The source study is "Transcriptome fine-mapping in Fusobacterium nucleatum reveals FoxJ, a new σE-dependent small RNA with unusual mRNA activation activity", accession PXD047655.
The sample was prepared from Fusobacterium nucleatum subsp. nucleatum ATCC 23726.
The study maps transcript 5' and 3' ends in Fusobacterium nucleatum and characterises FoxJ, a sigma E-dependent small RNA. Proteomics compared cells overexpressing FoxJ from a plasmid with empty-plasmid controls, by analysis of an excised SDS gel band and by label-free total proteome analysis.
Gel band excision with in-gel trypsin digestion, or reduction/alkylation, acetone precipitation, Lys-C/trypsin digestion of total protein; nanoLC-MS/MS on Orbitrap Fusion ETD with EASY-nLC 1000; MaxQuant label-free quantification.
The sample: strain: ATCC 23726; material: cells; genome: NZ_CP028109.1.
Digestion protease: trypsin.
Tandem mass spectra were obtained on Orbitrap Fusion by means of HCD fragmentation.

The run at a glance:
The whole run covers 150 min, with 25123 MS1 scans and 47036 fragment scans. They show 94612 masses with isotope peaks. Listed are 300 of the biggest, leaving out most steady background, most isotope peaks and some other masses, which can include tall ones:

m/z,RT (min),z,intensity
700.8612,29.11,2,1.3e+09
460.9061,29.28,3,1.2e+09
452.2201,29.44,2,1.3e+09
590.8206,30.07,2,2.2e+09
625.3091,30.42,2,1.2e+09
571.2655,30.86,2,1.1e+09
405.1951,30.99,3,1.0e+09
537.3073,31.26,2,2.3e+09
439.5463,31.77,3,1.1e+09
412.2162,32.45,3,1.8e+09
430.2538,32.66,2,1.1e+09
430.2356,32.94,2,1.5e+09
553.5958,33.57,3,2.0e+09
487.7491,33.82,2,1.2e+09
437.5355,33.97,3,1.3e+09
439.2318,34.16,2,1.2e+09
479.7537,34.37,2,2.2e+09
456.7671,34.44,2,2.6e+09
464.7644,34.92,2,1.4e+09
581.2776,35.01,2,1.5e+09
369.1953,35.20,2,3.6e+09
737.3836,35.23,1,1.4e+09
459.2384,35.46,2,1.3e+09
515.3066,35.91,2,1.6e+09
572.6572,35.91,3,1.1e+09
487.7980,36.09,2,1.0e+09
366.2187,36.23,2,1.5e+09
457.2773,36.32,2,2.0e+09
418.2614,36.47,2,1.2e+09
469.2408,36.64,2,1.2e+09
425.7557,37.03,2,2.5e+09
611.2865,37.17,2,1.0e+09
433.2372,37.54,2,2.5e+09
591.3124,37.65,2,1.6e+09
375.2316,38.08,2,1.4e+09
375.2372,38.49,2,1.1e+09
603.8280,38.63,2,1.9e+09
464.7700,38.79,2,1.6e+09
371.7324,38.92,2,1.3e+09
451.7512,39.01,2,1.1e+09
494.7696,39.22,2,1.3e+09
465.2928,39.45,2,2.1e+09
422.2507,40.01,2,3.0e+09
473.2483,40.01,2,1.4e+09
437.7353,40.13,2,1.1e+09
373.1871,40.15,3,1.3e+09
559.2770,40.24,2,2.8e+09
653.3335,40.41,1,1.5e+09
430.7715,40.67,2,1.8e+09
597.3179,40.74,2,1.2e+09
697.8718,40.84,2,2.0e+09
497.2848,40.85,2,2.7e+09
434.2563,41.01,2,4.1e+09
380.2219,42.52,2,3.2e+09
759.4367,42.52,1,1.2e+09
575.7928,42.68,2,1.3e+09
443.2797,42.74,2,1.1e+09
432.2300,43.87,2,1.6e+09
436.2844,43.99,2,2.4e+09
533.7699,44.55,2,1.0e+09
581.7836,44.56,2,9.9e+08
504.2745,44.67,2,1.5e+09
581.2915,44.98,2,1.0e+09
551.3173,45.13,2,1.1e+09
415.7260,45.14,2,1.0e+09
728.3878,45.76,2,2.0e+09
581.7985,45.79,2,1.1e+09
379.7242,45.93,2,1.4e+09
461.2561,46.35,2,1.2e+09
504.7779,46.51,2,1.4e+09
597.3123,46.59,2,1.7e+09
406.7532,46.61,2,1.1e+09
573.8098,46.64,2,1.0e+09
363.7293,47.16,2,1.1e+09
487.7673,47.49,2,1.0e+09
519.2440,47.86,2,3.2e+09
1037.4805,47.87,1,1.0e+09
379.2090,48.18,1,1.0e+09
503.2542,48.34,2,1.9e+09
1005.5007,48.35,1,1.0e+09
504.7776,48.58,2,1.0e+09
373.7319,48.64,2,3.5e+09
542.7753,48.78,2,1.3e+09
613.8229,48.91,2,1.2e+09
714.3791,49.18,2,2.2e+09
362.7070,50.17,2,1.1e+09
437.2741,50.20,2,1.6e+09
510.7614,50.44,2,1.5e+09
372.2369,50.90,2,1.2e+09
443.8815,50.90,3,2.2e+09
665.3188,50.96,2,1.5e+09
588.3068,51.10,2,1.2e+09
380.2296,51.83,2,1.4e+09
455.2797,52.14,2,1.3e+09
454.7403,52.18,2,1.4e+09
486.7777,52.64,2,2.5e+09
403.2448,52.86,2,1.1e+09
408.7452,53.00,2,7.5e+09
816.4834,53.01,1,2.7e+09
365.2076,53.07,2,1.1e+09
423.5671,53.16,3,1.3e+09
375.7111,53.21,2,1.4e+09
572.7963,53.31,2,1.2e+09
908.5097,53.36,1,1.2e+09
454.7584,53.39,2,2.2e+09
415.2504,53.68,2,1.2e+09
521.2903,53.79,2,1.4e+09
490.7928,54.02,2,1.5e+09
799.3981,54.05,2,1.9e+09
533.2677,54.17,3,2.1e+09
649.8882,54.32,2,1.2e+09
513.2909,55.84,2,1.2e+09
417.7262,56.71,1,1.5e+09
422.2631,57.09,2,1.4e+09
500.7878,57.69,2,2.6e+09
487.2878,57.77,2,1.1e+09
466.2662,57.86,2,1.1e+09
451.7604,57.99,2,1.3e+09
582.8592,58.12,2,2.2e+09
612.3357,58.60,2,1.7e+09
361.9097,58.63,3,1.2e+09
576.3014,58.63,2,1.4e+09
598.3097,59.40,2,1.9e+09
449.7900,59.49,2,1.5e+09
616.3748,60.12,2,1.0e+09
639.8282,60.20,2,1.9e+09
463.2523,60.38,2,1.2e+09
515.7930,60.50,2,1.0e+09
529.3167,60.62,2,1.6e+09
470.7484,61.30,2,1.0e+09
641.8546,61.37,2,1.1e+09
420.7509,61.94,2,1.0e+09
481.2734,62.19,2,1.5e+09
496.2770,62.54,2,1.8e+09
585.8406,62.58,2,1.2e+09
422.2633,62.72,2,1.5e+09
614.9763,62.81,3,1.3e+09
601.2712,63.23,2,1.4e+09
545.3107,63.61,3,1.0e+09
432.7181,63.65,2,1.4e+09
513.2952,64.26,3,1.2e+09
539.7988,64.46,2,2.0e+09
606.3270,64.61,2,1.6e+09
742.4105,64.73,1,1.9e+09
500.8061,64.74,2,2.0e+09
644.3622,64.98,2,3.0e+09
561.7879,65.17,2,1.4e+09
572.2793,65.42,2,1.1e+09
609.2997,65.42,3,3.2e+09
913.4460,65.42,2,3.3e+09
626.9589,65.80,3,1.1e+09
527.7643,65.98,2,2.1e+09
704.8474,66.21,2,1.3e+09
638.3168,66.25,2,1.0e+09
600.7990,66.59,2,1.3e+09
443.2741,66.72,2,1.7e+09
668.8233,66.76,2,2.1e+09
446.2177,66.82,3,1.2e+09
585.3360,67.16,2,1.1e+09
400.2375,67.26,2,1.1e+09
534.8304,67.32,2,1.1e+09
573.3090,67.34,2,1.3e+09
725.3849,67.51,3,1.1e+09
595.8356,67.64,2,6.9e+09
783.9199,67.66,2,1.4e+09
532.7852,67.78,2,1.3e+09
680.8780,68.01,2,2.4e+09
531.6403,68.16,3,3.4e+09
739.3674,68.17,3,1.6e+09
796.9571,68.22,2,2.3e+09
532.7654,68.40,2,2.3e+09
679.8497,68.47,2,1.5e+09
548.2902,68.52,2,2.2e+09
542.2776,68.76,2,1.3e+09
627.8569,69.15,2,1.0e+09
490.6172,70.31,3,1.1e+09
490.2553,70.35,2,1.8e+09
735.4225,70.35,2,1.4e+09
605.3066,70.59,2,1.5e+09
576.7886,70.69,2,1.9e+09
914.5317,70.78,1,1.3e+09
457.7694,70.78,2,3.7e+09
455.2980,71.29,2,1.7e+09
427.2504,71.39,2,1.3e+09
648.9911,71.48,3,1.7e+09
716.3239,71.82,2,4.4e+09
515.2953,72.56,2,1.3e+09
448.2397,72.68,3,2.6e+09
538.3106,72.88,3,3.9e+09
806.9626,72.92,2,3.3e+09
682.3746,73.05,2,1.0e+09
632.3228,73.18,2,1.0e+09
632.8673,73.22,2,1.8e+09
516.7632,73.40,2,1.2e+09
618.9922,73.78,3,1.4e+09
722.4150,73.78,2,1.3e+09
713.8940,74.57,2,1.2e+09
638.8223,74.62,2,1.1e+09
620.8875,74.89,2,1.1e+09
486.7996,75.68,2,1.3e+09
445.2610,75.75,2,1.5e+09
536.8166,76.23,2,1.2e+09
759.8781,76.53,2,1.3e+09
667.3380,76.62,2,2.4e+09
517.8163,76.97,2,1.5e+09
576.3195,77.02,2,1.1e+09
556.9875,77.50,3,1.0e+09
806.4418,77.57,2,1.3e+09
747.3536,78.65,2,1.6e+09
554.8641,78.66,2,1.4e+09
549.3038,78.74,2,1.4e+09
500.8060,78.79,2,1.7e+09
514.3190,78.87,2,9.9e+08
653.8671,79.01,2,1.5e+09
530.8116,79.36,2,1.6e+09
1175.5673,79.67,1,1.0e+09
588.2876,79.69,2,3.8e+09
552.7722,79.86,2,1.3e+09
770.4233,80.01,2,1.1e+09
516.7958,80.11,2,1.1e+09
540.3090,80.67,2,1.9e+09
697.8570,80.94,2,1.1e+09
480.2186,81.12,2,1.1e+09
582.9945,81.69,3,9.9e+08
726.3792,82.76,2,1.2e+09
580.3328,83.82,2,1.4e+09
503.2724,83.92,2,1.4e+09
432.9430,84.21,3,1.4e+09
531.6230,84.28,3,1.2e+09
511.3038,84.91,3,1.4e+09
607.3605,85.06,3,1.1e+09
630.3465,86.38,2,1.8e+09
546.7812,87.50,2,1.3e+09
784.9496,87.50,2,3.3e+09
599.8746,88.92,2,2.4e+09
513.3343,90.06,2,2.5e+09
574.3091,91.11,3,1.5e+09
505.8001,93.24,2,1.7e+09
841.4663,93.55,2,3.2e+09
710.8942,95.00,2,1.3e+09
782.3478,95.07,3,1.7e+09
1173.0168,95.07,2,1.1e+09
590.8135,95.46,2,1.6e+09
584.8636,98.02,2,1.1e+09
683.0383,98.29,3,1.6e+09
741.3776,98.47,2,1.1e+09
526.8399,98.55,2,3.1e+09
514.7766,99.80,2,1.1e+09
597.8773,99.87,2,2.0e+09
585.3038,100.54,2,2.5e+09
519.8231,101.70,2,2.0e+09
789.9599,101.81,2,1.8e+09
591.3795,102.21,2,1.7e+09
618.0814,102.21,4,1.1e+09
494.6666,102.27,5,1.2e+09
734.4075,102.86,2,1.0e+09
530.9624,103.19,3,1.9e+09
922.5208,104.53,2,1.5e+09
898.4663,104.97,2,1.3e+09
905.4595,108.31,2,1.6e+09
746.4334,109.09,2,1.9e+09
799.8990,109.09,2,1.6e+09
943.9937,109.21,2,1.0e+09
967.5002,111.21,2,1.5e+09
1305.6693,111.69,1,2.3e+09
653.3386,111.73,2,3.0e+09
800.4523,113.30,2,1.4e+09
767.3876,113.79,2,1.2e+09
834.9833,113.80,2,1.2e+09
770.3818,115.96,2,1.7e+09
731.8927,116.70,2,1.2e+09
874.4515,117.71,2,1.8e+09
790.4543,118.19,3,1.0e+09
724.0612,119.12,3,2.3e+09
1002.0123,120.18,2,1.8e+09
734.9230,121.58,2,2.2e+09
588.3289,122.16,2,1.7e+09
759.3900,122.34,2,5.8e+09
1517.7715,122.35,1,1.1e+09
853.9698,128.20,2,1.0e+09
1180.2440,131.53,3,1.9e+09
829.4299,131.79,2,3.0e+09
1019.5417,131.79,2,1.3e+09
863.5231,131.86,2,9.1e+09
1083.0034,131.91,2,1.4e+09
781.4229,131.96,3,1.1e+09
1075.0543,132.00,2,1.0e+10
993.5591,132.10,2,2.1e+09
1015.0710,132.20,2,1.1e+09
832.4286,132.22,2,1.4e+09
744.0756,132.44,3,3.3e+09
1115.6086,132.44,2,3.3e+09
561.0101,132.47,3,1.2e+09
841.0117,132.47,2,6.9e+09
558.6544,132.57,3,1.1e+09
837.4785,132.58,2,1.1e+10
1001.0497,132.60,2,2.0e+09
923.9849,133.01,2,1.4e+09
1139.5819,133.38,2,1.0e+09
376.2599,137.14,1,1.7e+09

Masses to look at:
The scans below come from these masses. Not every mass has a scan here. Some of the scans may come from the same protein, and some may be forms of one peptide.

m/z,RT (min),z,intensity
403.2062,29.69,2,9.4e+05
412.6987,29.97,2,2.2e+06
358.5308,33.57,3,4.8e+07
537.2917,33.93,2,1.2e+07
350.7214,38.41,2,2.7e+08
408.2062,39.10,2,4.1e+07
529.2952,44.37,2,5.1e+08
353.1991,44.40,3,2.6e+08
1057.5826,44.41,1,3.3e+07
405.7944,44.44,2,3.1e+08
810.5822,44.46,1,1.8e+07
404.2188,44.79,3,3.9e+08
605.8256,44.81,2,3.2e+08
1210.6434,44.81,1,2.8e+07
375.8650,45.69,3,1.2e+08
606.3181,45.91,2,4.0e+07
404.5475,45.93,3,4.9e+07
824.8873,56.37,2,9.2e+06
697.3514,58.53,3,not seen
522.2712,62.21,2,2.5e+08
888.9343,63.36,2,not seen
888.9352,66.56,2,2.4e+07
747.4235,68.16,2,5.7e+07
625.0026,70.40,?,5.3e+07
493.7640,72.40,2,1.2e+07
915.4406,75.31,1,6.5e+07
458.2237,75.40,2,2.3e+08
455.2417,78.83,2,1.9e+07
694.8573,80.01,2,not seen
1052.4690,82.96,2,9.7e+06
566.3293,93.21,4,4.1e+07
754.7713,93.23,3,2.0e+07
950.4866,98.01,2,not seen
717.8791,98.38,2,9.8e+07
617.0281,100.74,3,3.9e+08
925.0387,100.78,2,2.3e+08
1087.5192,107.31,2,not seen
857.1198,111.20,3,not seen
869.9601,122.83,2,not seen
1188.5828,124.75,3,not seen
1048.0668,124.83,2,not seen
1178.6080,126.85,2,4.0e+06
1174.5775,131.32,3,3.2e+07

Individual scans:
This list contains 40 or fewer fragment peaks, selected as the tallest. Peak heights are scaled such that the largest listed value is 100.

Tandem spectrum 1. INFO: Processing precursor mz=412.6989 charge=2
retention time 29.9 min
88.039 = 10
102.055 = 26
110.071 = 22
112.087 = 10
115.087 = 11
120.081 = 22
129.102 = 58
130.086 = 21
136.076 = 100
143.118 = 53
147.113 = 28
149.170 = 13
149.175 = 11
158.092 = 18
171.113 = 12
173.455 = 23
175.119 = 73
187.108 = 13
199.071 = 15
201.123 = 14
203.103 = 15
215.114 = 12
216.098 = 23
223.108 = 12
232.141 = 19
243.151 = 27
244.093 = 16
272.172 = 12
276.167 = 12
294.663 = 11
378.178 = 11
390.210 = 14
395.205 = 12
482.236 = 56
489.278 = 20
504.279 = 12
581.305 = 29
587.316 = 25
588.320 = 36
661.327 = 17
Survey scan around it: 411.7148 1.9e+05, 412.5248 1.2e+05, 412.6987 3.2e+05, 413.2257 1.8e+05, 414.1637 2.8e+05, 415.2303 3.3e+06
Call: NEVSYGR
Match confidence: secure
Peak identities:
y1 175.119
y2 232.141
y3 395.205
y4 482.236
y5 581.305
b2 244.093
y1-NH3 158.092
y2-NH3 215.114
y3-NH3 378.178
a2 216.098
E immonium 102.055
R-NH3 immonium 112.087
Y immonium 136.076

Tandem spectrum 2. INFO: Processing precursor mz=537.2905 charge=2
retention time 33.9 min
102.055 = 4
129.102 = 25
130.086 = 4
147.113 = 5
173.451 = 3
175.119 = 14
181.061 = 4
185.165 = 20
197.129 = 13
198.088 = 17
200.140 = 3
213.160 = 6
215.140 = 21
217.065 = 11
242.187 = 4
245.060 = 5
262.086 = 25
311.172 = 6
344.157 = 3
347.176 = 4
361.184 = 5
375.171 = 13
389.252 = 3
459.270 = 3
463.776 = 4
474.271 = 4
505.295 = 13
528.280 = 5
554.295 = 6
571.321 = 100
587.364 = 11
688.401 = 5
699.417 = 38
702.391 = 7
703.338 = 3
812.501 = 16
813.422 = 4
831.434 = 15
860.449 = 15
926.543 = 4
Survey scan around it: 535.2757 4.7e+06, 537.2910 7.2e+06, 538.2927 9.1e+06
Call: M(ox)NIKPIGER
Match confidence: secure
Peak identities:
y1 175.119
y3 361.184
y4 474.271
y5 571.321
y6 699.417
y7 812.501
y8 926.543
y8++ 463.776
b2 262.086
b3 375.171
y3-NH3 344.157
y5-NH3 554.295
b2-CH4SO 198.088
b2-NH3 245.060
b3-CH4SO 311.172
a3 347.176
p-CH4SO++ 505.295
internal IK 242.187
E immonium 102.055

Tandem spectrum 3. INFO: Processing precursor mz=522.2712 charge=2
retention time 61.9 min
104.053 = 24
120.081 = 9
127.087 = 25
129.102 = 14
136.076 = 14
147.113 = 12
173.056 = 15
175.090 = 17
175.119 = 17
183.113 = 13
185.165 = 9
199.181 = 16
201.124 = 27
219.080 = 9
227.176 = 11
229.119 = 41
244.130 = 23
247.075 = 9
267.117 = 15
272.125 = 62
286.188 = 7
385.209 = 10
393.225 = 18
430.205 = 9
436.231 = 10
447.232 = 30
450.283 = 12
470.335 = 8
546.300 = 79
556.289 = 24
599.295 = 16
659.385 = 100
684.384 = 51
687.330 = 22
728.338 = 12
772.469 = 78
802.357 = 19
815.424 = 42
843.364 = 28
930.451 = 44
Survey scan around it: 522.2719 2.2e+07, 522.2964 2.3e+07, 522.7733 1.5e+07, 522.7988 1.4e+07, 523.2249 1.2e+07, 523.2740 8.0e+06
Call: IDMYAFRK
Match confidence: secure
Peak identities:
y1 147.113
y3 450.283
y5 684.384
y6 815.424
y7 930.451
b2 229.119
y1-H2O 129.102
y2-NH3 286.188
a2 201.124
M immonium 104.053
F immonium 120.081
Y immonium 136.076
Probably co-isolated: DGVILVNTGR [z=2] - b2 173.056, y1 175.119, b3 272.125, b4 385.209, y4 447.232, y5 546.300, y6 659.385, y7 772.469

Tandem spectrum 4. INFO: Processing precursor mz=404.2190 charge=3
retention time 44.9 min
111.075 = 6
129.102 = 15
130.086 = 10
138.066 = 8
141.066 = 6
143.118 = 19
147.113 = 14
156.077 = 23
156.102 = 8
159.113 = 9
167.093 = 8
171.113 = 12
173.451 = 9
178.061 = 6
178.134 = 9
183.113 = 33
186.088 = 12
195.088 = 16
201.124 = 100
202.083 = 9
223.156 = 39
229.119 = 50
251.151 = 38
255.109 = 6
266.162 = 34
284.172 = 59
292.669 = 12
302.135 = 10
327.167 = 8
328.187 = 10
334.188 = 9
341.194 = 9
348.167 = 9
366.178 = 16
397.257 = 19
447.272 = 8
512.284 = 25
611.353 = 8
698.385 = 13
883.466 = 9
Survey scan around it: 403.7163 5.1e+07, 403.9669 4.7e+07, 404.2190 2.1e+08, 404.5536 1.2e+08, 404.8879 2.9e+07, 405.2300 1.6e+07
Call: VEVANSVDLHK
Match confidence: secure
Peak identities:
y1 147.113
y2 284.172
y3 397.257
y4 512.284
y5 611.353
y6 698.385
y8 883.466
b2 229.119
b3 328.187
y1-H2O 129.102
y1-NH3 130.086
y2-H2O 266.162
a2 201.124
internal VA-CO 143.118
internal VA 171.113
internal AN 186.088
internal NS 202.083
internal LH-CO 223.156
internal LH 251.151
internal SVD 302.135
internal DLH 366.178

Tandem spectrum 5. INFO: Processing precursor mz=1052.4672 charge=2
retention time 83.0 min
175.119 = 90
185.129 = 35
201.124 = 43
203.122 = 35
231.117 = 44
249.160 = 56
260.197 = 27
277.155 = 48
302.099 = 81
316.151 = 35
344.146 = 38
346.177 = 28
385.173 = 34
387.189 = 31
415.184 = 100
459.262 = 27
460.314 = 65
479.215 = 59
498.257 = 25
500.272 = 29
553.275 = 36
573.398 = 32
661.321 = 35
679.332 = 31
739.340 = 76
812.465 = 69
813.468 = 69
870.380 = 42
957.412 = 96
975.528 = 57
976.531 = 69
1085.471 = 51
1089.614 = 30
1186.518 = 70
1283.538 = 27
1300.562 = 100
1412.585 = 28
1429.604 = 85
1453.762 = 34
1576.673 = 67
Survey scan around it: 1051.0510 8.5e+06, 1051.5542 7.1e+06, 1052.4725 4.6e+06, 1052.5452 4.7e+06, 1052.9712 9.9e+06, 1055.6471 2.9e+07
Call: IADDLFENTQSMGENTYR
Match confidence: secure
Peak identities:
y1 175.119
y4 553.275
y6 739.340
y7 870.380
y8 957.412
y9 1085.471
y10 1186.518
y11 1300.562
y12 1429.604
y13 1576.673
b2 185.129
b4 415.184
y11-NH3 1283.538
y12-NH3 1412.585
a4 387.189
internal ADD 302.099
internal DDL 344.146

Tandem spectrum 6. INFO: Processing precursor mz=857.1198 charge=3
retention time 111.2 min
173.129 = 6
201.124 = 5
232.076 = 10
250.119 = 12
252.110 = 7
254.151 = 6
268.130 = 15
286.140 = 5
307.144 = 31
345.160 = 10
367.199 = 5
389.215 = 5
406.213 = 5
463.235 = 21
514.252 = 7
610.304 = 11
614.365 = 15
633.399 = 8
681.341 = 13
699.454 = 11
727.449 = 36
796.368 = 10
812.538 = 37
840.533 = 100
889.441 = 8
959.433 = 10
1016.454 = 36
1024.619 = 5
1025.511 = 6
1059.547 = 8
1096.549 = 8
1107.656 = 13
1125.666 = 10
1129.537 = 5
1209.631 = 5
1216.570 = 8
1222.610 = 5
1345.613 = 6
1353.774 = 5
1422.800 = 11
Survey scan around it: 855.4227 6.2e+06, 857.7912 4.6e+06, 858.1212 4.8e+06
Call: RGLTSVIIPSTVESIGYDAFGVC(cam)K
Match confidence: secure
Peak identities:
y2 307.144
y3 406.213
y4 463.235
y5 610.304
y6 681.341
y7 796.368
y8 959.433
y9 1016.454
y10 1129.537
y11 1216.570
y12 1345.613
b6 614.365
b7 727.449
b8 840.533
b10 1024.619
b11 1125.666
b13 1353.774
b11-H2O 1107.656
b14-H2O 1422.800
a7 699.454
a8 812.538
internal TV-CO 173.129
internal TV 201.124
internal PST-H2O 268.130
internal PST 286.140
internal PSTVE 514.252

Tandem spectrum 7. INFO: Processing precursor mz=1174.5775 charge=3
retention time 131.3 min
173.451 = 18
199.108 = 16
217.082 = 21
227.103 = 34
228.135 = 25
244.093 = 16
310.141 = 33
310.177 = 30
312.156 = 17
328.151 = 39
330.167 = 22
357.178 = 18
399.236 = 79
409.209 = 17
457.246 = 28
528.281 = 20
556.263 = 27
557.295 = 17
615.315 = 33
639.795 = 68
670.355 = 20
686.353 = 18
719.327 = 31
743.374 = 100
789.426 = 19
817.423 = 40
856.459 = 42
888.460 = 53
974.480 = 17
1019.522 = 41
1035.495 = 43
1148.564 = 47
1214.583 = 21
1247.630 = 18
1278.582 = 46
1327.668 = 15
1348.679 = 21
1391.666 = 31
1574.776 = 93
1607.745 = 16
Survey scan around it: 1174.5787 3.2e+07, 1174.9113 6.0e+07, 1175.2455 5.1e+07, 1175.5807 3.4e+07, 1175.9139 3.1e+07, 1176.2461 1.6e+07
Call: RLEPSSFAM(ox)NELSELNLPETVEYIGASAFYK
Match confidence: secure
Peak identities:
y2 310.177
y3 457.246
y4 528.281
y5 615.315
y6 686.353
y7 743.374
y8 856.459
y9 1019.522
y10 1148.564
y11 1247.630
y12 1348.679
y14 1574.776
b3 399.236
b6 670.355
b7 817.423
b8 888.460
b9 1035.495
b11 1278.582
b11++ 639.795
b12 1391.666
b14 1607.745
b17++ 974.480
b11-CH4SO 1214.583
b12-CH4SO 1327.668
a7 789.426
internal EP-CO 199.108
internal SE 217.082
internal EP 227.103
internal LN 228.135
internal NE 244.093
internal PET-H2O 310.141
internal ELS-H2O 312.156
internal PET 328.151
internal ELS 330.167
internal NEL 357.178
internal PETVE 556.263
internal PETVEY 719.327

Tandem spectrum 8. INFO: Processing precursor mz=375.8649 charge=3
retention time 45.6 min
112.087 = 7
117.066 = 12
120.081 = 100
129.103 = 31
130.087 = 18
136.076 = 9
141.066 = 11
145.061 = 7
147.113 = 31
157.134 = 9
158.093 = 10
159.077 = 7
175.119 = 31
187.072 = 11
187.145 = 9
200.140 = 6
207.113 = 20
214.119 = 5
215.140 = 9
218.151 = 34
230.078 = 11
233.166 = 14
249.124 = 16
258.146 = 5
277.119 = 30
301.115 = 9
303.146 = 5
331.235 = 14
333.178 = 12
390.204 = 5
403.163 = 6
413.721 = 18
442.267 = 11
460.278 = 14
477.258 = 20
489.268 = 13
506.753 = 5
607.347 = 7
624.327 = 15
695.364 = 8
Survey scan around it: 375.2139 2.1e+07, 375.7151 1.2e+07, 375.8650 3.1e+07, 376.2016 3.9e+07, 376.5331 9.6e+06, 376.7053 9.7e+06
Call: IADNAFYRR
Match confidence: probable
Peak identities:
y1 175.119
y6++ 413.721
y8++ 506.753
y1-NH3 158.093
y3-NH3 477.258
y4-NH3 624.327
y5-NH3 695.364
a2 157.134
internal ADN 301.115
R-NH3 immonium 112.087
F immonium 120.081
Y immonium 136.076

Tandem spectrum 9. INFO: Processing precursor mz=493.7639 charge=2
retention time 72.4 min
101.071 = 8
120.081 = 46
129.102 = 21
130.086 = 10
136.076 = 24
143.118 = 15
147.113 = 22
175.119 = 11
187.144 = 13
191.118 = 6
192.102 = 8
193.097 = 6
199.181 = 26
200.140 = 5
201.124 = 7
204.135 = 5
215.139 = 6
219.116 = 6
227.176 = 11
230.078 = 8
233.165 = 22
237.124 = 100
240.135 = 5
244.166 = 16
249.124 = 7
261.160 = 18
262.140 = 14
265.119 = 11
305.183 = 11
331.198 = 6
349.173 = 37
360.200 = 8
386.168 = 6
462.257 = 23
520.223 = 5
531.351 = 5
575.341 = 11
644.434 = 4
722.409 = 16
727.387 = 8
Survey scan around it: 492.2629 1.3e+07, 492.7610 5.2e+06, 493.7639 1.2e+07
Call: TYFIISDK
Match confidence: secure
Peak identities:
y1 147.113
y2 262.140
y3 349.173
y4 462.257
y5 575.341
y6 722.409
b2 265.119
y1-H2O 129.102
y1-NH3 130.086
a2 237.124
internal II-CO 199.181
internal IS 201.124
internal II 227.176
internal FI-CO 233.165
internal FI 261.160
F immonium 120.081
Y immonium 136.076

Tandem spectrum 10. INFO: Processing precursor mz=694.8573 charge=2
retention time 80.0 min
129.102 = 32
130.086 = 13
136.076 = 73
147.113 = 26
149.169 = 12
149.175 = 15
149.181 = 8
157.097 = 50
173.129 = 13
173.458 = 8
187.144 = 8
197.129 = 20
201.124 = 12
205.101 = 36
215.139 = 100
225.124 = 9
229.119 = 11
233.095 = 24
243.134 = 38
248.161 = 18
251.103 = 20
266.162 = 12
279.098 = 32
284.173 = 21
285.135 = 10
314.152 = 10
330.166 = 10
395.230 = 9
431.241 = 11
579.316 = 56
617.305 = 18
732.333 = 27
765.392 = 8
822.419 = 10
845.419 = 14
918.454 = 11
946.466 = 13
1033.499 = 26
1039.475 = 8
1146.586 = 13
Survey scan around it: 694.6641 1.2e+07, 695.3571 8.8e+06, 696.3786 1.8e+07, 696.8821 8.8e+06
Call: EILSTIDADFHK
Match confidence: secure
Peak identities:
y1 147.113
y2 284.173
y3 431.241
y5 617.305
y6 732.333
y7 845.419
y8 946.466
y9 1033.499
y10 1146.586
b2 243.134
y1-H2O 129.102
y1-NH3 130.086
y2-H2O 266.162
b2-H2O 225.124
a2 215.139
internal TID 330.166

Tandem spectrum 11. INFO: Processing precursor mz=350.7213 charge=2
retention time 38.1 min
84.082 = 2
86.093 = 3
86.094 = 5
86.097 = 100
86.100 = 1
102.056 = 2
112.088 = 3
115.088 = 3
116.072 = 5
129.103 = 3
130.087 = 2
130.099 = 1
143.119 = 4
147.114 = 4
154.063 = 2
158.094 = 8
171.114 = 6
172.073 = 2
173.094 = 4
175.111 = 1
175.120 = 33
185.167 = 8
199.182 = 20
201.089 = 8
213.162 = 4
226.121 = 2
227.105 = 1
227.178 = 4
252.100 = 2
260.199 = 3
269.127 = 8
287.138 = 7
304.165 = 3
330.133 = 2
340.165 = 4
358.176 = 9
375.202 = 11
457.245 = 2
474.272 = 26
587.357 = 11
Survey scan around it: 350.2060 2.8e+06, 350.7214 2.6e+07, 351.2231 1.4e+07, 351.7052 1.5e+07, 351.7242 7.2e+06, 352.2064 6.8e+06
Call: no reliable match

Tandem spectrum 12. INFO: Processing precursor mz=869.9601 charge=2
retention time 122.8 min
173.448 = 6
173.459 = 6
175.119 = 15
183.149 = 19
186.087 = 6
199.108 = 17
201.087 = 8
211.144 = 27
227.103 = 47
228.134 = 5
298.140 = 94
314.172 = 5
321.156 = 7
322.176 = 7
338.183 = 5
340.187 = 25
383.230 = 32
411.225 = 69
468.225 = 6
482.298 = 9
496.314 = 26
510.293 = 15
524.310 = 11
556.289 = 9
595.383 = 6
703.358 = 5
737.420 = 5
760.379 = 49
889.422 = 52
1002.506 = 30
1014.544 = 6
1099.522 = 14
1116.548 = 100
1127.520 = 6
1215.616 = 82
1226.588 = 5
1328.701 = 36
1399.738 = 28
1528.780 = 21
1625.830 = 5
Call: LPEALVNIEGFAFYR
Match confidence: secure
Peak identities:
y1 175.119
y2 338.183
y4 556.289
y5 703.358
y6 760.379
y7 889.422
y8 1002.506
y9 1116.548
y10 1215.616
y11 1328.701
y12 1399.738
y13 1528.780
y14 1625.830
b2 211.144
b3 340.187
b4 411.225
b5 524.310
b7 737.420
y2-NH3 321.156
y3-NH3 468.225
y9-NH3 1099.522
b3-H2O 322.176
a2 183.149
a4 383.230
a5 496.314
internal PE-CO 199.108
internal EA 201.087
internal PE 227.103
internal NI 228.134
internal PEA 298.140
internal EAL 314.172
internal PEALV 510.293

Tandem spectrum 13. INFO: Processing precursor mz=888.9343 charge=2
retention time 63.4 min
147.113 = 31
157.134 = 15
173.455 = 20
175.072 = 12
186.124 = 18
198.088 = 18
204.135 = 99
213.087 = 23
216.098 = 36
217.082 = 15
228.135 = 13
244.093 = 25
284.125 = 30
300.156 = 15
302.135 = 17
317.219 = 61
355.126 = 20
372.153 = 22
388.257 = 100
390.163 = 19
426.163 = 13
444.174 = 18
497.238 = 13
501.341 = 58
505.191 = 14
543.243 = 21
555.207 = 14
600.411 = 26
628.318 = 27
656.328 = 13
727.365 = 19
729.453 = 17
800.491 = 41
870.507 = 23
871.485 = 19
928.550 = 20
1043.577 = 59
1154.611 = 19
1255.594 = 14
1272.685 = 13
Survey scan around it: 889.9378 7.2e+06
Call: SSNTDTQN(deam)QAEVIALGK
Match confidence: secure
Peak identities:
y1 147.113
y2 204.135
y3 317.219
y4 388.257
y5 501.341
y6 600.411
y7 729.453
y8 800.491
y9 928.550
y10 1043.577
y12 1272.685
b2 175.072
b4 390.163
b5 505.191
y2-H2O 186.124
y11-NH3 1154.611
b4-H2O 372.153
internal NT-H2O 198.088
internal NT 216.098
internal TD 217.082
internal QN(deam) 244.093
internal AEV 300.156
internal N(deam)QAE 444.174

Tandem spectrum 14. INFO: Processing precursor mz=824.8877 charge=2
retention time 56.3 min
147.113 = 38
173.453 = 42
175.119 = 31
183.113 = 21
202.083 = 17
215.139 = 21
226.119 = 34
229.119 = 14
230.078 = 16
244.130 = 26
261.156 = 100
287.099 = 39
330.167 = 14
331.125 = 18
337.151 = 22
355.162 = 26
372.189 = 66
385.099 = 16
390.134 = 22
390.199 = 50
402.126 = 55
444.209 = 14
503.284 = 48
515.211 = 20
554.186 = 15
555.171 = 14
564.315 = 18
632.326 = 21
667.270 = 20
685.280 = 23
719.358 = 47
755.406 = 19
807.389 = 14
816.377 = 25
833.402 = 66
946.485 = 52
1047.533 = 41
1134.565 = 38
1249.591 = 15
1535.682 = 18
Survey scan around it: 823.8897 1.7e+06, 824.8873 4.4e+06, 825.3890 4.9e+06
Call: IN(deam)GNDSTLNSEIENK
Match confidence: secure
Peak identities:
y1 147.113
y2 261.156
y3 390.199
y4 503.284
y5 632.326
y6 719.358
y7 833.402
y8 946.485
y9 1047.533
y10 1134.565
y11 1249.591
y14 1535.682
b2 229.119
b5 515.211
b8 816.377
y2-NH3 244.130
y3-H2O 372.189
b7-H2O 685.280
internal NS 202.083
internal TL 215.139
internal ND 230.078
internal N(deam)GN 287.099
internal SEI 330.167
internal NSE 331.125
internal N(deam)GND 402.126
internal LNSE 444.209

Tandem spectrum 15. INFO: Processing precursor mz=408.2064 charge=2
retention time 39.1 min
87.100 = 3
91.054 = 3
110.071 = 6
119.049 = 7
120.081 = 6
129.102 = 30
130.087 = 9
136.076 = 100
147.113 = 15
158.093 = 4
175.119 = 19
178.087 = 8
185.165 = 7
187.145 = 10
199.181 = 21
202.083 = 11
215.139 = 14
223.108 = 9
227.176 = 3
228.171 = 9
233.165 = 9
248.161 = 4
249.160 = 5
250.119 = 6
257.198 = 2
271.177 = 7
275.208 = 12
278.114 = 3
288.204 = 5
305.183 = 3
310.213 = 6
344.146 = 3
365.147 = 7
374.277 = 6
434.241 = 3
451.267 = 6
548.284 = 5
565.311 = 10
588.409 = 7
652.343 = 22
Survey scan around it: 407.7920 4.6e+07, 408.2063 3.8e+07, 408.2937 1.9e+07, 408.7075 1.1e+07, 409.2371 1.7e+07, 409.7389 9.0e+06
Call: unidentified

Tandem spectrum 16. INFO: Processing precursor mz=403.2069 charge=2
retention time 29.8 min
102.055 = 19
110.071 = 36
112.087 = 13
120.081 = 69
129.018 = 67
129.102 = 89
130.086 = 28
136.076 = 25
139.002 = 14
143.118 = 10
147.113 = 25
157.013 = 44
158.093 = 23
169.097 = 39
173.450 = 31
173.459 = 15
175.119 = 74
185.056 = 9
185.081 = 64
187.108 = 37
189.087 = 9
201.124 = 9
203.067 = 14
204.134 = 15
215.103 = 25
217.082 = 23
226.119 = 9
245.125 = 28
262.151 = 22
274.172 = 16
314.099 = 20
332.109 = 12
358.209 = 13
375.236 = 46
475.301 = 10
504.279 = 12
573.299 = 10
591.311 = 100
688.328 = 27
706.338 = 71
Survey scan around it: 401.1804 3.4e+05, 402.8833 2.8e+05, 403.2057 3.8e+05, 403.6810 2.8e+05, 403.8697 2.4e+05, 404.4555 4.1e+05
Call: VDSELSR
Match confidence: secure
Peak identities:
y1 175.119
y2 262.151
y3 375.236
y4 504.279
y5 591.311
y6 706.338
b2 215.103
y1-NH3 158.093
y2-NH3 245.125
y3-NH3 358.209
y5-H2O 573.299
y6-H2O 688.328
a2 187.108
internal DS-H2O 185.056
internal SE-CO 189.087
internal LS 201.124
internal DS 203.067
internal SE 217.082
internal DSE-H2O 314.099
internal DSE 332.109
E immonium 102.055
R-NH3 immonium 112.087

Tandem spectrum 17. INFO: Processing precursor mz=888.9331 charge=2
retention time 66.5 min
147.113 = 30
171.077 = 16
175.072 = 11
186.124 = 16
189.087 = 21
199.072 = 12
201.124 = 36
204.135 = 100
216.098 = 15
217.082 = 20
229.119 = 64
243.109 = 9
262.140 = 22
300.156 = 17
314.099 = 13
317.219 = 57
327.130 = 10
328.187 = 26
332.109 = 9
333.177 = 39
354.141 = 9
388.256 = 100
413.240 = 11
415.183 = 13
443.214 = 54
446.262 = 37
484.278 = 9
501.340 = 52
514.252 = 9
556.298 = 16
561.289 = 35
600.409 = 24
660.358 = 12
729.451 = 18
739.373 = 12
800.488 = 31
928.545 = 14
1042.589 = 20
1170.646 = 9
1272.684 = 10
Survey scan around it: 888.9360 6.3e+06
The same precursor as scan 13, but 3 min later. A modification may sit on another residue here, which would move the fragments between the two sites. Recurring here: that scan's y2, y3, y4, y5, y6, y7, y8 and y9.
Call: SSN(deam)TDTQNQAEVIALGK
Match confidence: probable
Peak identities:
y1 147.113
y2 204.135
y3 317.219
y4 388.256
y5 501.340
y6 600.409
y7 729.451
y8 800.488
y9 928.545
y10 1042.589
y11 1170.646
b2 175.072
y2-H2O 186.124
internal N(deam)T-CO 189.087
internal N(deam)T-H2O 199.072
internal EV-CO 201.124
internal N(deam)T 217.082
internal EV 229.119
internal QN 243.109
internal AEV 300.156
internal N(deam)TD-H2O 314.099
internal N(deam)TD 332.109
internal AEVI 413.240

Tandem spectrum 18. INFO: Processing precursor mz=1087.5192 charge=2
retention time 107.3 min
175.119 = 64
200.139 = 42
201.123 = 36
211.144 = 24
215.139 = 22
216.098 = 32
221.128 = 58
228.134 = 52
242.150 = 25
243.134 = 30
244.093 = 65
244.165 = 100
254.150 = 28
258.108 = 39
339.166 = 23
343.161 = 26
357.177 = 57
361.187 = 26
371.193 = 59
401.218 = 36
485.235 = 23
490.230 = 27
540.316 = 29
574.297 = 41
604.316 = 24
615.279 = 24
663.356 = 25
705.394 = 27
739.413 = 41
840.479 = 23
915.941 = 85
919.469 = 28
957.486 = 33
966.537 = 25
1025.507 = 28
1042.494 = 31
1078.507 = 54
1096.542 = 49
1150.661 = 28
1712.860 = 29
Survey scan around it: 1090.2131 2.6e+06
Call: NIDNRELFESYENIFNR with an M+1 precursor
Match confidence: favoured
Peak identities:
y1 175.119
y5 663.356
y8 1042.494
y14++ 915.941
b2 228.134
b3 343.161
a2 200.139
p-NH3++ 1078.507
internal ENI-H2O 339.166
internal ENI 357.177

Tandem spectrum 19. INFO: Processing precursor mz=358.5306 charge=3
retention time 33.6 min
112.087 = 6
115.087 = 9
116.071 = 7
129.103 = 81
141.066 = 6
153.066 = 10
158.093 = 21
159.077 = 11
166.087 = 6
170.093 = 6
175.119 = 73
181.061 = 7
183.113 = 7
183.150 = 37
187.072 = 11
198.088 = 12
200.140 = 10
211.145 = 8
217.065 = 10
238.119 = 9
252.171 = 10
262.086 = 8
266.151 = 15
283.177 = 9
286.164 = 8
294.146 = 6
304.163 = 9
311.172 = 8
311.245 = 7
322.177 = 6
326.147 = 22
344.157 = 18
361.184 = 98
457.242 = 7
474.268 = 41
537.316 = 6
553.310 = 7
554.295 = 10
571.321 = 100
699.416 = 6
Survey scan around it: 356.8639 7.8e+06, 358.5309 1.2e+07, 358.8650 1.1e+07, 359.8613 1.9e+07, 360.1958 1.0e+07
Same neutral mass as scan 2, in a different charge state and at about the same time. Recurring here: scan 2's b2, y1, y3, y4, y5 and y6.
Call: M(ox)NIKPIGER
Match confidence: secure
Peak identities:
y1 175.119
y2 304.163
y3 361.184
y4 474.268
y5 571.321
y5++ 286.164
y6 699.416
b2 262.086
y1-NH3 158.093
y3-NH3 344.157
y4-NH3 457.242
y5-H2O 553.310
y5-NH3 554.295
b2-CH4SO 198.088
b3-CH4SO 311.172
internal GE-CO 159.077
internal PI-CO 183.150
internal GE 187.072
internal PI 211.145
R-NH3 immonium 112.087

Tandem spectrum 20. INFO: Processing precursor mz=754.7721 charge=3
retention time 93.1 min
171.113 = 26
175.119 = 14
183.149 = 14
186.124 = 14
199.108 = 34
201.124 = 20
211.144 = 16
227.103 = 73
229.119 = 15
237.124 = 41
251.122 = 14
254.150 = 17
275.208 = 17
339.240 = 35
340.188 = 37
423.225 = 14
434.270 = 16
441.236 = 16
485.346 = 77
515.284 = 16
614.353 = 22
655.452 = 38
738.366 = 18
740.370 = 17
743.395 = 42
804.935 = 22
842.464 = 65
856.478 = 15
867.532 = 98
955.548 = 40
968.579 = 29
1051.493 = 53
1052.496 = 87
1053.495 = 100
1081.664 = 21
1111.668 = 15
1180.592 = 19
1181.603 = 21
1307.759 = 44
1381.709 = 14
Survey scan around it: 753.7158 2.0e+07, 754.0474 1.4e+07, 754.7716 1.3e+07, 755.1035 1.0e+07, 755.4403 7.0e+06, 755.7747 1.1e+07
Call: VEGKTDLVIPELTPDGLPLKK
Match confidence: secure
Peak identities:
y2 275.208
y4 485.346
y6 655.452
y8 867.532
y8++ 434.270
y9 968.579
y10 1081.664
y12 1307.759
b2 229.119
b5 515.284
b7 743.395
b8 842.464
b9 955.548
b4-NH3++ 199.108
a2 201.124
internal GL 171.113
internal IP-CO 183.149
internal GK 186.124
internal IP 211.144
internal PE 227.103
internal PLK 339.240
internal IPE 340.188
internal PELT 441.236

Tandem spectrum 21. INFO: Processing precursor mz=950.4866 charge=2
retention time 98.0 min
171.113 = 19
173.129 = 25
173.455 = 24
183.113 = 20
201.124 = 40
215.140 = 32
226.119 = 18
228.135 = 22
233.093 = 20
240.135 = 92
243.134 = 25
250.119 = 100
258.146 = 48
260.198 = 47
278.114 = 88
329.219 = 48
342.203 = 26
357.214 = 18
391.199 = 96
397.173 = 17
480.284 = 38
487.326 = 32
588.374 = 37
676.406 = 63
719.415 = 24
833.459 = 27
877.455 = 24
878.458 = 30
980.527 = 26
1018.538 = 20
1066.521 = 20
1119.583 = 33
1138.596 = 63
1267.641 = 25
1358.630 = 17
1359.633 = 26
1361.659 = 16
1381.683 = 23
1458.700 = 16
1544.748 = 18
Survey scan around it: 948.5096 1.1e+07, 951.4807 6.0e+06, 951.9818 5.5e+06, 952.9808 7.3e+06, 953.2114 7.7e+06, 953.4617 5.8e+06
Call: NYLYNLTNNNPVGYLK
Match confidence: probable
Peak identities:
y2 260.198
y4 480.284
y6 676.406
y9 1018.538
y10 1119.583
b2 278.114
b3 391.199
a2 250.119

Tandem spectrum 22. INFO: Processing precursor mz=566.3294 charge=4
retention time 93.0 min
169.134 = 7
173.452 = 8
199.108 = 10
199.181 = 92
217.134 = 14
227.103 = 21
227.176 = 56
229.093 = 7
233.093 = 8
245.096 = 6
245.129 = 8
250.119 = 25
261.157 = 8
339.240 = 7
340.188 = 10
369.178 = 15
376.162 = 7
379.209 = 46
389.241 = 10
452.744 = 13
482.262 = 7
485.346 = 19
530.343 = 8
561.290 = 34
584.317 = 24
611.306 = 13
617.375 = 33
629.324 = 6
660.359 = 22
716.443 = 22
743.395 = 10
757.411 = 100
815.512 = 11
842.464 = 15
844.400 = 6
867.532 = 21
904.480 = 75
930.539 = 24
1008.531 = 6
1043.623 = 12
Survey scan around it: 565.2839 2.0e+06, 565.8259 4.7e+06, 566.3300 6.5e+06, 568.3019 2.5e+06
Same neutral mass as scan 20, at another charge and at about the same time. The peaks in common include that scan's b7, b8, y4 and y8.
Call: VEGKTDLVIPELTPDGLPLKK
Match confidence: uncertain
Peak identities:
y4 485.346
y8 867.532
b7 743.395
b8 842.464
b4-NH3++ 199.108
Probably co-isolated: IIFPVGDLEK [z=2] - b2 227.176, y3 389.241, y5 561.290, y6 660.359, y7 757.411, y8 904.480

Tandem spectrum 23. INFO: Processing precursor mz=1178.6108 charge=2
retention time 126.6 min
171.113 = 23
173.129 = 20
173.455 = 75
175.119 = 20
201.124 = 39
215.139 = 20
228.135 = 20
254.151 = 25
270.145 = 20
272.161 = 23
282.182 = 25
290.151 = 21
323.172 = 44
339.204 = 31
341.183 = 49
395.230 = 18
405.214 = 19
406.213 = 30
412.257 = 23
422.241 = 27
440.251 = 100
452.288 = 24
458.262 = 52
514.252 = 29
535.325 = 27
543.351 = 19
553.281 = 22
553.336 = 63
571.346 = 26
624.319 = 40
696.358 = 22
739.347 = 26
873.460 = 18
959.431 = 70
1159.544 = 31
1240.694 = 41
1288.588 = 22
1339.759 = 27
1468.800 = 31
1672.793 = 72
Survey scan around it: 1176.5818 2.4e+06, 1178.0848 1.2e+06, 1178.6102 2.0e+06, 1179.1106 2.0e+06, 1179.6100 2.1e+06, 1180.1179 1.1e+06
Call: GLTSVIIPSTVESIGYDAFGVCK
Match confidence: secure
Peak identities:
y4 406.213
y5 553.281
y6 624.319
y7 739.347
y9 959.431
y11 1159.544
y12 1288.588
y16 1672.793
b2 171.113
b3 272.161
b5 458.262
b6 571.346
b3-H2O 254.151
b4-H2O 341.183
b5-H2O 440.251
b6-H2O 553.336
a6 543.351
internal TV-CO 173.129
internal TV 201.124
internal LT 215.139
internal PSTVE 514.252

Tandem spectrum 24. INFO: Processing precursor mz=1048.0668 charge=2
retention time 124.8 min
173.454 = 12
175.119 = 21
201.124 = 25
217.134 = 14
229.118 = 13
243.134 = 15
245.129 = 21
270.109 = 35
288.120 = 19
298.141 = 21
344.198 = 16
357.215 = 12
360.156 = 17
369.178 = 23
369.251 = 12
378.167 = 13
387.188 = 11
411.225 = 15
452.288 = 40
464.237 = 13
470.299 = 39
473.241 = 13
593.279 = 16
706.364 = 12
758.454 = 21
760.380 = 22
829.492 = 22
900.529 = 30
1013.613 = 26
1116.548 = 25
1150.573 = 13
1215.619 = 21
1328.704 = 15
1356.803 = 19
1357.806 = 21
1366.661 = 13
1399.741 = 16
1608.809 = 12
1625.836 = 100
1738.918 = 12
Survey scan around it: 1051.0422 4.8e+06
Against scan 12, this peptide measures about 356.21 Da heavier. Recurring here: scan 12's y1, y6, y9, y10, y11, y12 and y14.
Call: EVKLPEALVNIEGFAFYR
Match confidence: secure
Peak identities:
y1 175.119
y6 760.380
y9 1116.548
y10 1215.619
y11 1328.704
y12 1399.741
y14 1625.836
y15 1738.918
b2 229.118
b3 357.215
b4 470.299
y14-NH3 1608.809
b4-H2O 452.288
a2 201.124
internal IE 243.134
internal PEA 298.141
internal LPEA 411.225
Probably co-isolated: IGSYSMIGGASAVSQDVC(cam)PFVLAAGNTVVLR [z=3] - y7 758.454, y8 829.492, y9 900.529, y10 1013.613, y13 1356.803

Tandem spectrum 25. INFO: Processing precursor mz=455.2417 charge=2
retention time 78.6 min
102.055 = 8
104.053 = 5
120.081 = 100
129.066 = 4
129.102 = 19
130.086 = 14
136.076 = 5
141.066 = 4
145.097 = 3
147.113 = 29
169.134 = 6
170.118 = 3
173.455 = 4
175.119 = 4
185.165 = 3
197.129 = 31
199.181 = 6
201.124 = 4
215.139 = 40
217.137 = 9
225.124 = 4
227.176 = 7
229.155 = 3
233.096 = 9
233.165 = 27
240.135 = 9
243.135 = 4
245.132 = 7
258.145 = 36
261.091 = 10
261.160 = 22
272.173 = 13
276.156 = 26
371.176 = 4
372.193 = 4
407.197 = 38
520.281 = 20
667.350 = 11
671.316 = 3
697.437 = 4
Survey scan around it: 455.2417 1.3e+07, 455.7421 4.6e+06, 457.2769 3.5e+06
Call: ELFLMEK
Match confidence: secure
Peak identities:
y1 147.113
y2 276.156
y3 407.197
y4 520.281
y5 667.350
b2 243.135
y1-H2O 129.102
y1-NH3 130.086
y2-H2O 258.145
b2-H2O 225.124
b3-H2O 372.193
a1 102.055
a2 215.139
internal LM-CO 217.137
internal ME-CO 233.096
internal LF-CO 233.165
internal LM 245.132
internal ME 261.091
internal LF 261.160
M immonium 104.053
F immonium 120.081

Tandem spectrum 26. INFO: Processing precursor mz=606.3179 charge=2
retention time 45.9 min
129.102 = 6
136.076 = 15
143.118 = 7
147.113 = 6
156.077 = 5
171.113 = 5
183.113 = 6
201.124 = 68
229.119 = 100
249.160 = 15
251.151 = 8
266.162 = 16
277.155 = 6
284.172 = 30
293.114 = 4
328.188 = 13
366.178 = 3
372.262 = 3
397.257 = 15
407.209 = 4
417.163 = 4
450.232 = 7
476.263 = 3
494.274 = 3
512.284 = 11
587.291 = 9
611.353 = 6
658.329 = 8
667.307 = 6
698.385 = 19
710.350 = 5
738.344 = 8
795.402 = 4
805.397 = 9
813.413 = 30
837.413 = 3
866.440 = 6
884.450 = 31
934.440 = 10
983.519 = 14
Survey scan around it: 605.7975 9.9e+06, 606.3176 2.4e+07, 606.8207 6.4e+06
Relative to scan 4, this peptide measures about 0.99 Da heavier. The peaks in common include that scan's b2, b3, y1, y2, y3, y4, y5 and y6. Moved by the same mass: that scan's y8 to 884.450.
Call: VEVAN(deam)SVDLHK
Match confidence: secure
Peak identities:
y1 147.113
y2 284.172
y3 397.257
y4 512.284
y5 611.353
y6 698.385
y7 813.413
y7++ 407.209
y8 884.450
y9 983.519
b2 229.119
b3 328.188
y1-H2O 129.102
y2-H2O 266.162
y4-H2O 494.274
y7-H2O 795.402
y8-H2O 866.440
a2 201.124
internal VA-CO 143.118
internal VA 171.113
internal LH 251.151
internal DLH 366.178
internal N(deam)SVD 417.163

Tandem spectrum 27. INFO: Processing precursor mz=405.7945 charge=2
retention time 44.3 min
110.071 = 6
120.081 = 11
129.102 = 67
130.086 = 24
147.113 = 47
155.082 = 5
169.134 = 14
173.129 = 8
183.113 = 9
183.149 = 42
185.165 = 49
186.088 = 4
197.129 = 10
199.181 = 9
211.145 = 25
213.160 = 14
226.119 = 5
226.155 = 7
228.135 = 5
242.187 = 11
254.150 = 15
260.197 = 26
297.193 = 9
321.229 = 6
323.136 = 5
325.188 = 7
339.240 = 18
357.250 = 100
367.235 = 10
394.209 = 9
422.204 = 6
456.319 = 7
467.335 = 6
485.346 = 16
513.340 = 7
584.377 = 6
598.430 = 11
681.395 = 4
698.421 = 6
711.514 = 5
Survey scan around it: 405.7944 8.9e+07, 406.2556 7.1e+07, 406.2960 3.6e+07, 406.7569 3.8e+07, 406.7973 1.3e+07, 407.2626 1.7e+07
Call: VLLKPIK
Match confidence: secure
Peak identities:
y1 147.113
y2 260.197
y3 357.250
y4 485.346
y5 598.430
y6 711.514
b2 213.160
y1-H2O 129.102
y1-NH3 130.086
y2-H2O 242.187
y3-H2O 339.240
y4-H2O 467.335
a2 185.165
internal PI-CO 183.149
internal PI 211.145
internal KP 226.155
Probably co-isolated: INAGPVIK [z=2] - b2 228.135, y4 456.319, y5 513.340, y6 584.377, y7 698.421

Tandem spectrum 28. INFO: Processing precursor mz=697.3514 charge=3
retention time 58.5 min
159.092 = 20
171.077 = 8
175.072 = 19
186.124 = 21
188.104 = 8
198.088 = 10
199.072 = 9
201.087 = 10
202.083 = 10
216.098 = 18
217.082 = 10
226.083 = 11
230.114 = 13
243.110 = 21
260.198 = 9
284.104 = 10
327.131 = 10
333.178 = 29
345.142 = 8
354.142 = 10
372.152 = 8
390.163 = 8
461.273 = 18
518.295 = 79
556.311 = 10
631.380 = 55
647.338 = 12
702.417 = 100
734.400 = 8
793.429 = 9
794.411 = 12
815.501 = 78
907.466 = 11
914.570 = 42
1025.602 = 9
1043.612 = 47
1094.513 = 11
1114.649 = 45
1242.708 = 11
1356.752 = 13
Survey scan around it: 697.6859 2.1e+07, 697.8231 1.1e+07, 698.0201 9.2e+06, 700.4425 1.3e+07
Against scan 13, the neutral mass is about 313.18 Da heavier. Recurring here: that scan's b2 and b4. Shifted by that mass: scan 13's y10 to 1356.752 (y13 here).
Call: SSNTDTQNQAEVIALGKGEK
Match confidence: secure
Peak identities:
y3 333.178
y4 461.273
y5 518.295
y6 631.380
y7 702.417
y8 815.501
y9 914.570
y10 1043.612
y11 1114.649
y12 1242.708
y13 1356.752
y15++ 793.429
b2 175.072
b4 390.163
y10-H2O 1025.602
y14-NH3++ 734.400
b4-H2O 372.152
internal GK 186.124
internal NT-CO 188.104
internal NT-H2O 198.088
internal TD-H2O 199.072
internal AE 201.087
internal SN 202.083
internal NT 216.098
internal TD 217.082
internal TQ 230.114
internal QN 243.110
internal DTQ-H2O 327.131
internal DTQ 345.142

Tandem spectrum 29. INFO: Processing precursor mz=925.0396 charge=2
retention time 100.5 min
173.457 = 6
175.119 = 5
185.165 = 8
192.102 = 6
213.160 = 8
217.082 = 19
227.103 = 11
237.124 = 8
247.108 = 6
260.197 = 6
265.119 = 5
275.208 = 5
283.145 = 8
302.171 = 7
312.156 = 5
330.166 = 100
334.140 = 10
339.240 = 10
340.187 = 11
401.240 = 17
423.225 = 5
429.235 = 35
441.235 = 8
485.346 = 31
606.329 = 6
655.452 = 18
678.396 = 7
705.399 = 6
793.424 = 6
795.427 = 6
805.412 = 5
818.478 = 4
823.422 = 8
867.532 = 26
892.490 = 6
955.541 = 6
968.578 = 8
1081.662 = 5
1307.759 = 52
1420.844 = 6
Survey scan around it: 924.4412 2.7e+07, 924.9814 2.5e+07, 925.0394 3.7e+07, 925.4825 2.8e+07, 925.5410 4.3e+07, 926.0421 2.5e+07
Against scan 20, the neutral mass is about 413.23 Da lighter. The peaks in common include that scan's y2, y4, y6, y8, y9, y10 and y12. Shifted by that mass: that scan's b7 to 330.166 (b3 here), b8 to 429.235 (b4 here).
Call: TDLVIPELTPDGLPLKK
Match confidence: secure
Peak identities:
y2 275.208
y4 485.346
y6 655.452
y8 867.532
y9 968.578
y10 1081.662
y12 1307.759
y13 1420.844
b2 217.082
b3 330.166
b4 429.235
b3-H2O 312.156
a3 302.171
a4 401.240
internal LV-CO 185.165
internal LV 213.160
internal PE 227.103
internal PLK 339.240
internal IPE 340.187
internal PELT 441.235

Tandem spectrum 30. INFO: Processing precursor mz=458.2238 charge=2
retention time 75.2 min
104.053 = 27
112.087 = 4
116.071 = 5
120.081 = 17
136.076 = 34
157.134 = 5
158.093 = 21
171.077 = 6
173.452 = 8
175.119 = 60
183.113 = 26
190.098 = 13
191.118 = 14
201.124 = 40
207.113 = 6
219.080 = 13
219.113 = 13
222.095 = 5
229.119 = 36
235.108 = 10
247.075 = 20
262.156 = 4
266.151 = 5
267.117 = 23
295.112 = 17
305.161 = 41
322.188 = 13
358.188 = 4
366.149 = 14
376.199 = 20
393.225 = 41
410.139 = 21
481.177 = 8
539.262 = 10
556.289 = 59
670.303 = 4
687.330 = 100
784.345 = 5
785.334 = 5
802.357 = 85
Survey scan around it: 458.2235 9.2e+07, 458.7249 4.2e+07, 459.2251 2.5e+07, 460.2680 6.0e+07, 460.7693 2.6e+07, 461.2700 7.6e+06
Against scan 3, this peptide measures about 128.09 Da lighter. Shared peaks include scan 3's b2. Shifted by that mass: scan 3's y3 to 322.188 (y2 here), y5 to 556.289 (y4 here), y6 to 687.330 (y5 here), y7 to 802.357 (y6 here).
Call: IDMYAFR
Match confidence: secure
Peak identities:
y1 175.119
y2 322.188
y3 393.225
y4 556.289
y5 687.330
y6 802.357
b2 229.119
y1-NH3 158.093
y2-NH3 305.161
y3-NH3 376.199
y4-NH3 539.262
y5-NH3 670.303
y6-H2O 784.345
y6-NH3 785.334
a2 201.124
internal AF-CO 191.118
internal YA-CO 207.113
internal DM-CO 219.080
internal AF 219.113
internal YA 235.108
internal DM 247.075
internal MY-CO 267.117
internal MY 295.112
internal MYA 366.149
internal DMY 410.139
internal DMYA 481.177
M immonium 104.053
R-NH3 immonium 112.087
F immonium 120.081
Y immonium 136.076

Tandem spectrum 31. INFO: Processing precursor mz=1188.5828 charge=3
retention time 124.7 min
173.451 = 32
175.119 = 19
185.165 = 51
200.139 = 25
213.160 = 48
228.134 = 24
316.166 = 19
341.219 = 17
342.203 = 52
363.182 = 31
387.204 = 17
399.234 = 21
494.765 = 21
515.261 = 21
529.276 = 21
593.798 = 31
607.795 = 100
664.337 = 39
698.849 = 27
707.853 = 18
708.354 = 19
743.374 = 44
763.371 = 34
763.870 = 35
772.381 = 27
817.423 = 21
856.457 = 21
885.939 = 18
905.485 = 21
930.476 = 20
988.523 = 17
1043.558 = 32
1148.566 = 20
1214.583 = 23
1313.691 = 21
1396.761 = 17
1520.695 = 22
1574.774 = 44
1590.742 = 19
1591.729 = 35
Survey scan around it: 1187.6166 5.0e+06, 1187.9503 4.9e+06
Call: no confident match

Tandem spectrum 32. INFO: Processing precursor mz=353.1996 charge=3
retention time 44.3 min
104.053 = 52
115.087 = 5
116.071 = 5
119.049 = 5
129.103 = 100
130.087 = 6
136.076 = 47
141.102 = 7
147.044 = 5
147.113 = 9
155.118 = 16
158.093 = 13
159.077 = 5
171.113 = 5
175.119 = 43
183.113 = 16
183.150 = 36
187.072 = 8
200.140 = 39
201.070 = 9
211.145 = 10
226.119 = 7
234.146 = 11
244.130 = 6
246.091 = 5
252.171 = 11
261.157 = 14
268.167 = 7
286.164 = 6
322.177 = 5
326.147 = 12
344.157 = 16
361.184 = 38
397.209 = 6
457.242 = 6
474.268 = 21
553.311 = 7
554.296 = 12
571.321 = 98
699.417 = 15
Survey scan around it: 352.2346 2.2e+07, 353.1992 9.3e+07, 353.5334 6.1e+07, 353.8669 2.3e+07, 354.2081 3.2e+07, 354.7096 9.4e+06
Compared with scan 2, this peptide measures about 15.99 Da lighter. Shared peaks include scan 2's y1, y3, y4, y5 and y6. Moved by the same mass: that scan's b2 to 246.091.
Call: MNIKPIGER
Match confidence: secure
Peak identities:
y1 175.119
y3 361.184
y4 474.268
y5 571.321
y5++ 286.164
y6 699.417
b2 246.091
y1-NH3 158.093
y3-NH3 344.157
y4-NH3 457.242
y5-H2O 553.311
y5-NH3 554.296
internal GE-CO 159.077
internal IG 171.113
internal PI-CO 183.150
internal GE 187.072
internal PI 211.145
internal PIG 268.167
internal PIGE 397.209
M immonium 104.053

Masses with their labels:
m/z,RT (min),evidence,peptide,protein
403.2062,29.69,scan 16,VDSELSR,priA
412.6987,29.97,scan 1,NEVSYGR,Autotransporter beta-domain protein (D5REX7)
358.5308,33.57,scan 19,M(ox)NIKPIGER,groES
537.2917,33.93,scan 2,M(ox)NIKPIGER,groES
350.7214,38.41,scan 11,not assigned,-
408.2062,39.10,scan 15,not assigned,-
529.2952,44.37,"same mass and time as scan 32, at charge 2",MNIKPIGER,groES
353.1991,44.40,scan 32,MNIKPIGER,groES
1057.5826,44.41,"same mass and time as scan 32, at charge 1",MNIKPIGER,groES
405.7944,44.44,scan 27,VLLKPIK,groES
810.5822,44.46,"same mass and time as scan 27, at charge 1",VLLKPIK,groES
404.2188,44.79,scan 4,VEVANSVDLHK,Leucine-rich repeat domain-containing protein (D5RC18)
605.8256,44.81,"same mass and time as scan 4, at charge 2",VEVANSVDLHK,Leucine-rich repeat domain-containing protein (D5RC18)
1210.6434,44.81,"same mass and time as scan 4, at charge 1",VEVANSVDLHK,Leucine-rich repeat domain-containing protein (D5RC18)
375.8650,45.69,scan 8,IADNAFYRR,Leucine-rich repeat domain-containing protein (D5RC18)
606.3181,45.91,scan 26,VEVAN(deam)SVDLHK,Leucine-rich repeat domain-containing protein (D5RC18)
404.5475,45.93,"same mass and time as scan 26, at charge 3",VEVAN(deam)SVDLHK,Leucine-rich repeat domain-containing protein (D5RC18)
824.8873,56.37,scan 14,IN(deam)GNDSTLNSEIENK,Uncharacterized protein (D5RF13)
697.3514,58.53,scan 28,SSNTDTQNQAEVIALGKGEK,groES
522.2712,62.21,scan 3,IDMYAFRK,Leucine-rich repeat domain-containing protein (D5RC18)
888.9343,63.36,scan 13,SSNTDTQN(deam)QAEVIALGK,groES
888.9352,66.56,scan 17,SSN(deam)TDTQNQAEVIALGK,groES
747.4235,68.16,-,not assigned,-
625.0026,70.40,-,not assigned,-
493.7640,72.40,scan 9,TYFIISDK,Uncharacterized protein (D5RF13)
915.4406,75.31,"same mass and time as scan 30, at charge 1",IDMYAFR,Leucine-rich repeat domain-containing protein (D5RC18)
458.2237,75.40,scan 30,IDMYAFR,Leucine-rich repeat domain-containing protein (D5RC18)
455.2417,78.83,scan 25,ELFLMEK,Uncharacterized protein (D5RF13)
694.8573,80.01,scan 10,EILSTIDADFHK,Uncharacterized protein (D5RF13)
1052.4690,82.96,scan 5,IADDLFENTQSMGENTYR,Uncharacterized protein (D5RF13)
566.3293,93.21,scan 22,VEGKTDLVIPELTPDGLPLKK (uncertain),"Leucine-rich repeat domain-containing protein (D5RC18), if the peptide is right"
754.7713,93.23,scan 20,VEGKTDLVIPELTPDGLPLKK,Leucine-rich repeat domain-containing protein (D5RC18)
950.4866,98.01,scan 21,NYLYNLTNNNPVGYLK,Autotransporter beta-domain protein (D5REX7)
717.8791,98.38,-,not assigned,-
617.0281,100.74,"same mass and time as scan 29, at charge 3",TDLVIPELTPDGLPLKK,Leucine-rich repeat domain-containing protein (D5RC18)
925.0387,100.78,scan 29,TDLVIPELTPDGLPLKK,Leucine-rich repeat domain-containing protein (D5RC18)
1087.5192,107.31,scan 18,NIDNRELFESYENIFNR with an M+1 precursor (uncertain),"Uncharacterized protein (D5RF13), if the peptide is right"
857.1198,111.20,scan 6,RGLTSVIIPSTVESIGYDAFGVC(cam)K,Leucine-rich repeat domain-containing protein (D5RC18)
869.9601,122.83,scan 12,LPEALVNIEGFAFYR,Leucine-rich repeat domain-containing protein (D5RC18)
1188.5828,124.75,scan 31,not assigned,-
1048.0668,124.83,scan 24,EVKLPEALVNIEGFAFYR,Leucine-rich repeat domain-containing protein (D5RC18)
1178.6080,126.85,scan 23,GLTSVIIPSTVESIGYDAFGVCK,Leucine-rich repeat domain-containing protein (D5RC18)
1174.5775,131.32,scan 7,RLEPSSFAM(ox)NELSELNLPETVEYIGASAFYK,Leucine-rich repeat domain-containing protein (D5RC18)

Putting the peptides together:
- Scans 1 and 21: 2 peptides of Autotransporter beta-domain protein (HMPREF0397_1762, D5REX7). These scans cover residues 1221-1236 and 1339-1345 of its 1501 residues.
- Scans 2, 13, 17, 19, 27, 28 and 32: 4 peptides of Co-chaperonin GroES (groES, Q8R5X6). These scans cover residues 1-16 and 31-50 of its 90 residues.
- Scans 3, 4, 6, 7, 8, 12, 20, 23, 24, 26, 29 and 30: 11 peptides of Leucine-rich repeat domain-containing protein (HMPREF0397_0753, D5RC18). These scans cover residues 31-83, 86-103, 117-147, 162-169 and 175-185 of its 197 residues. Scan 22 may belong here too.
- Scans 5, 9, 10, 14 and 25: 5 peptides of Uncharacterized protein (HMPREF0397_1798, D5RF13). These scans cover residues 99-105, 135-152, 194-208, 315-322 and 351-362 of its 364 residues. Scan 18 may belong here too.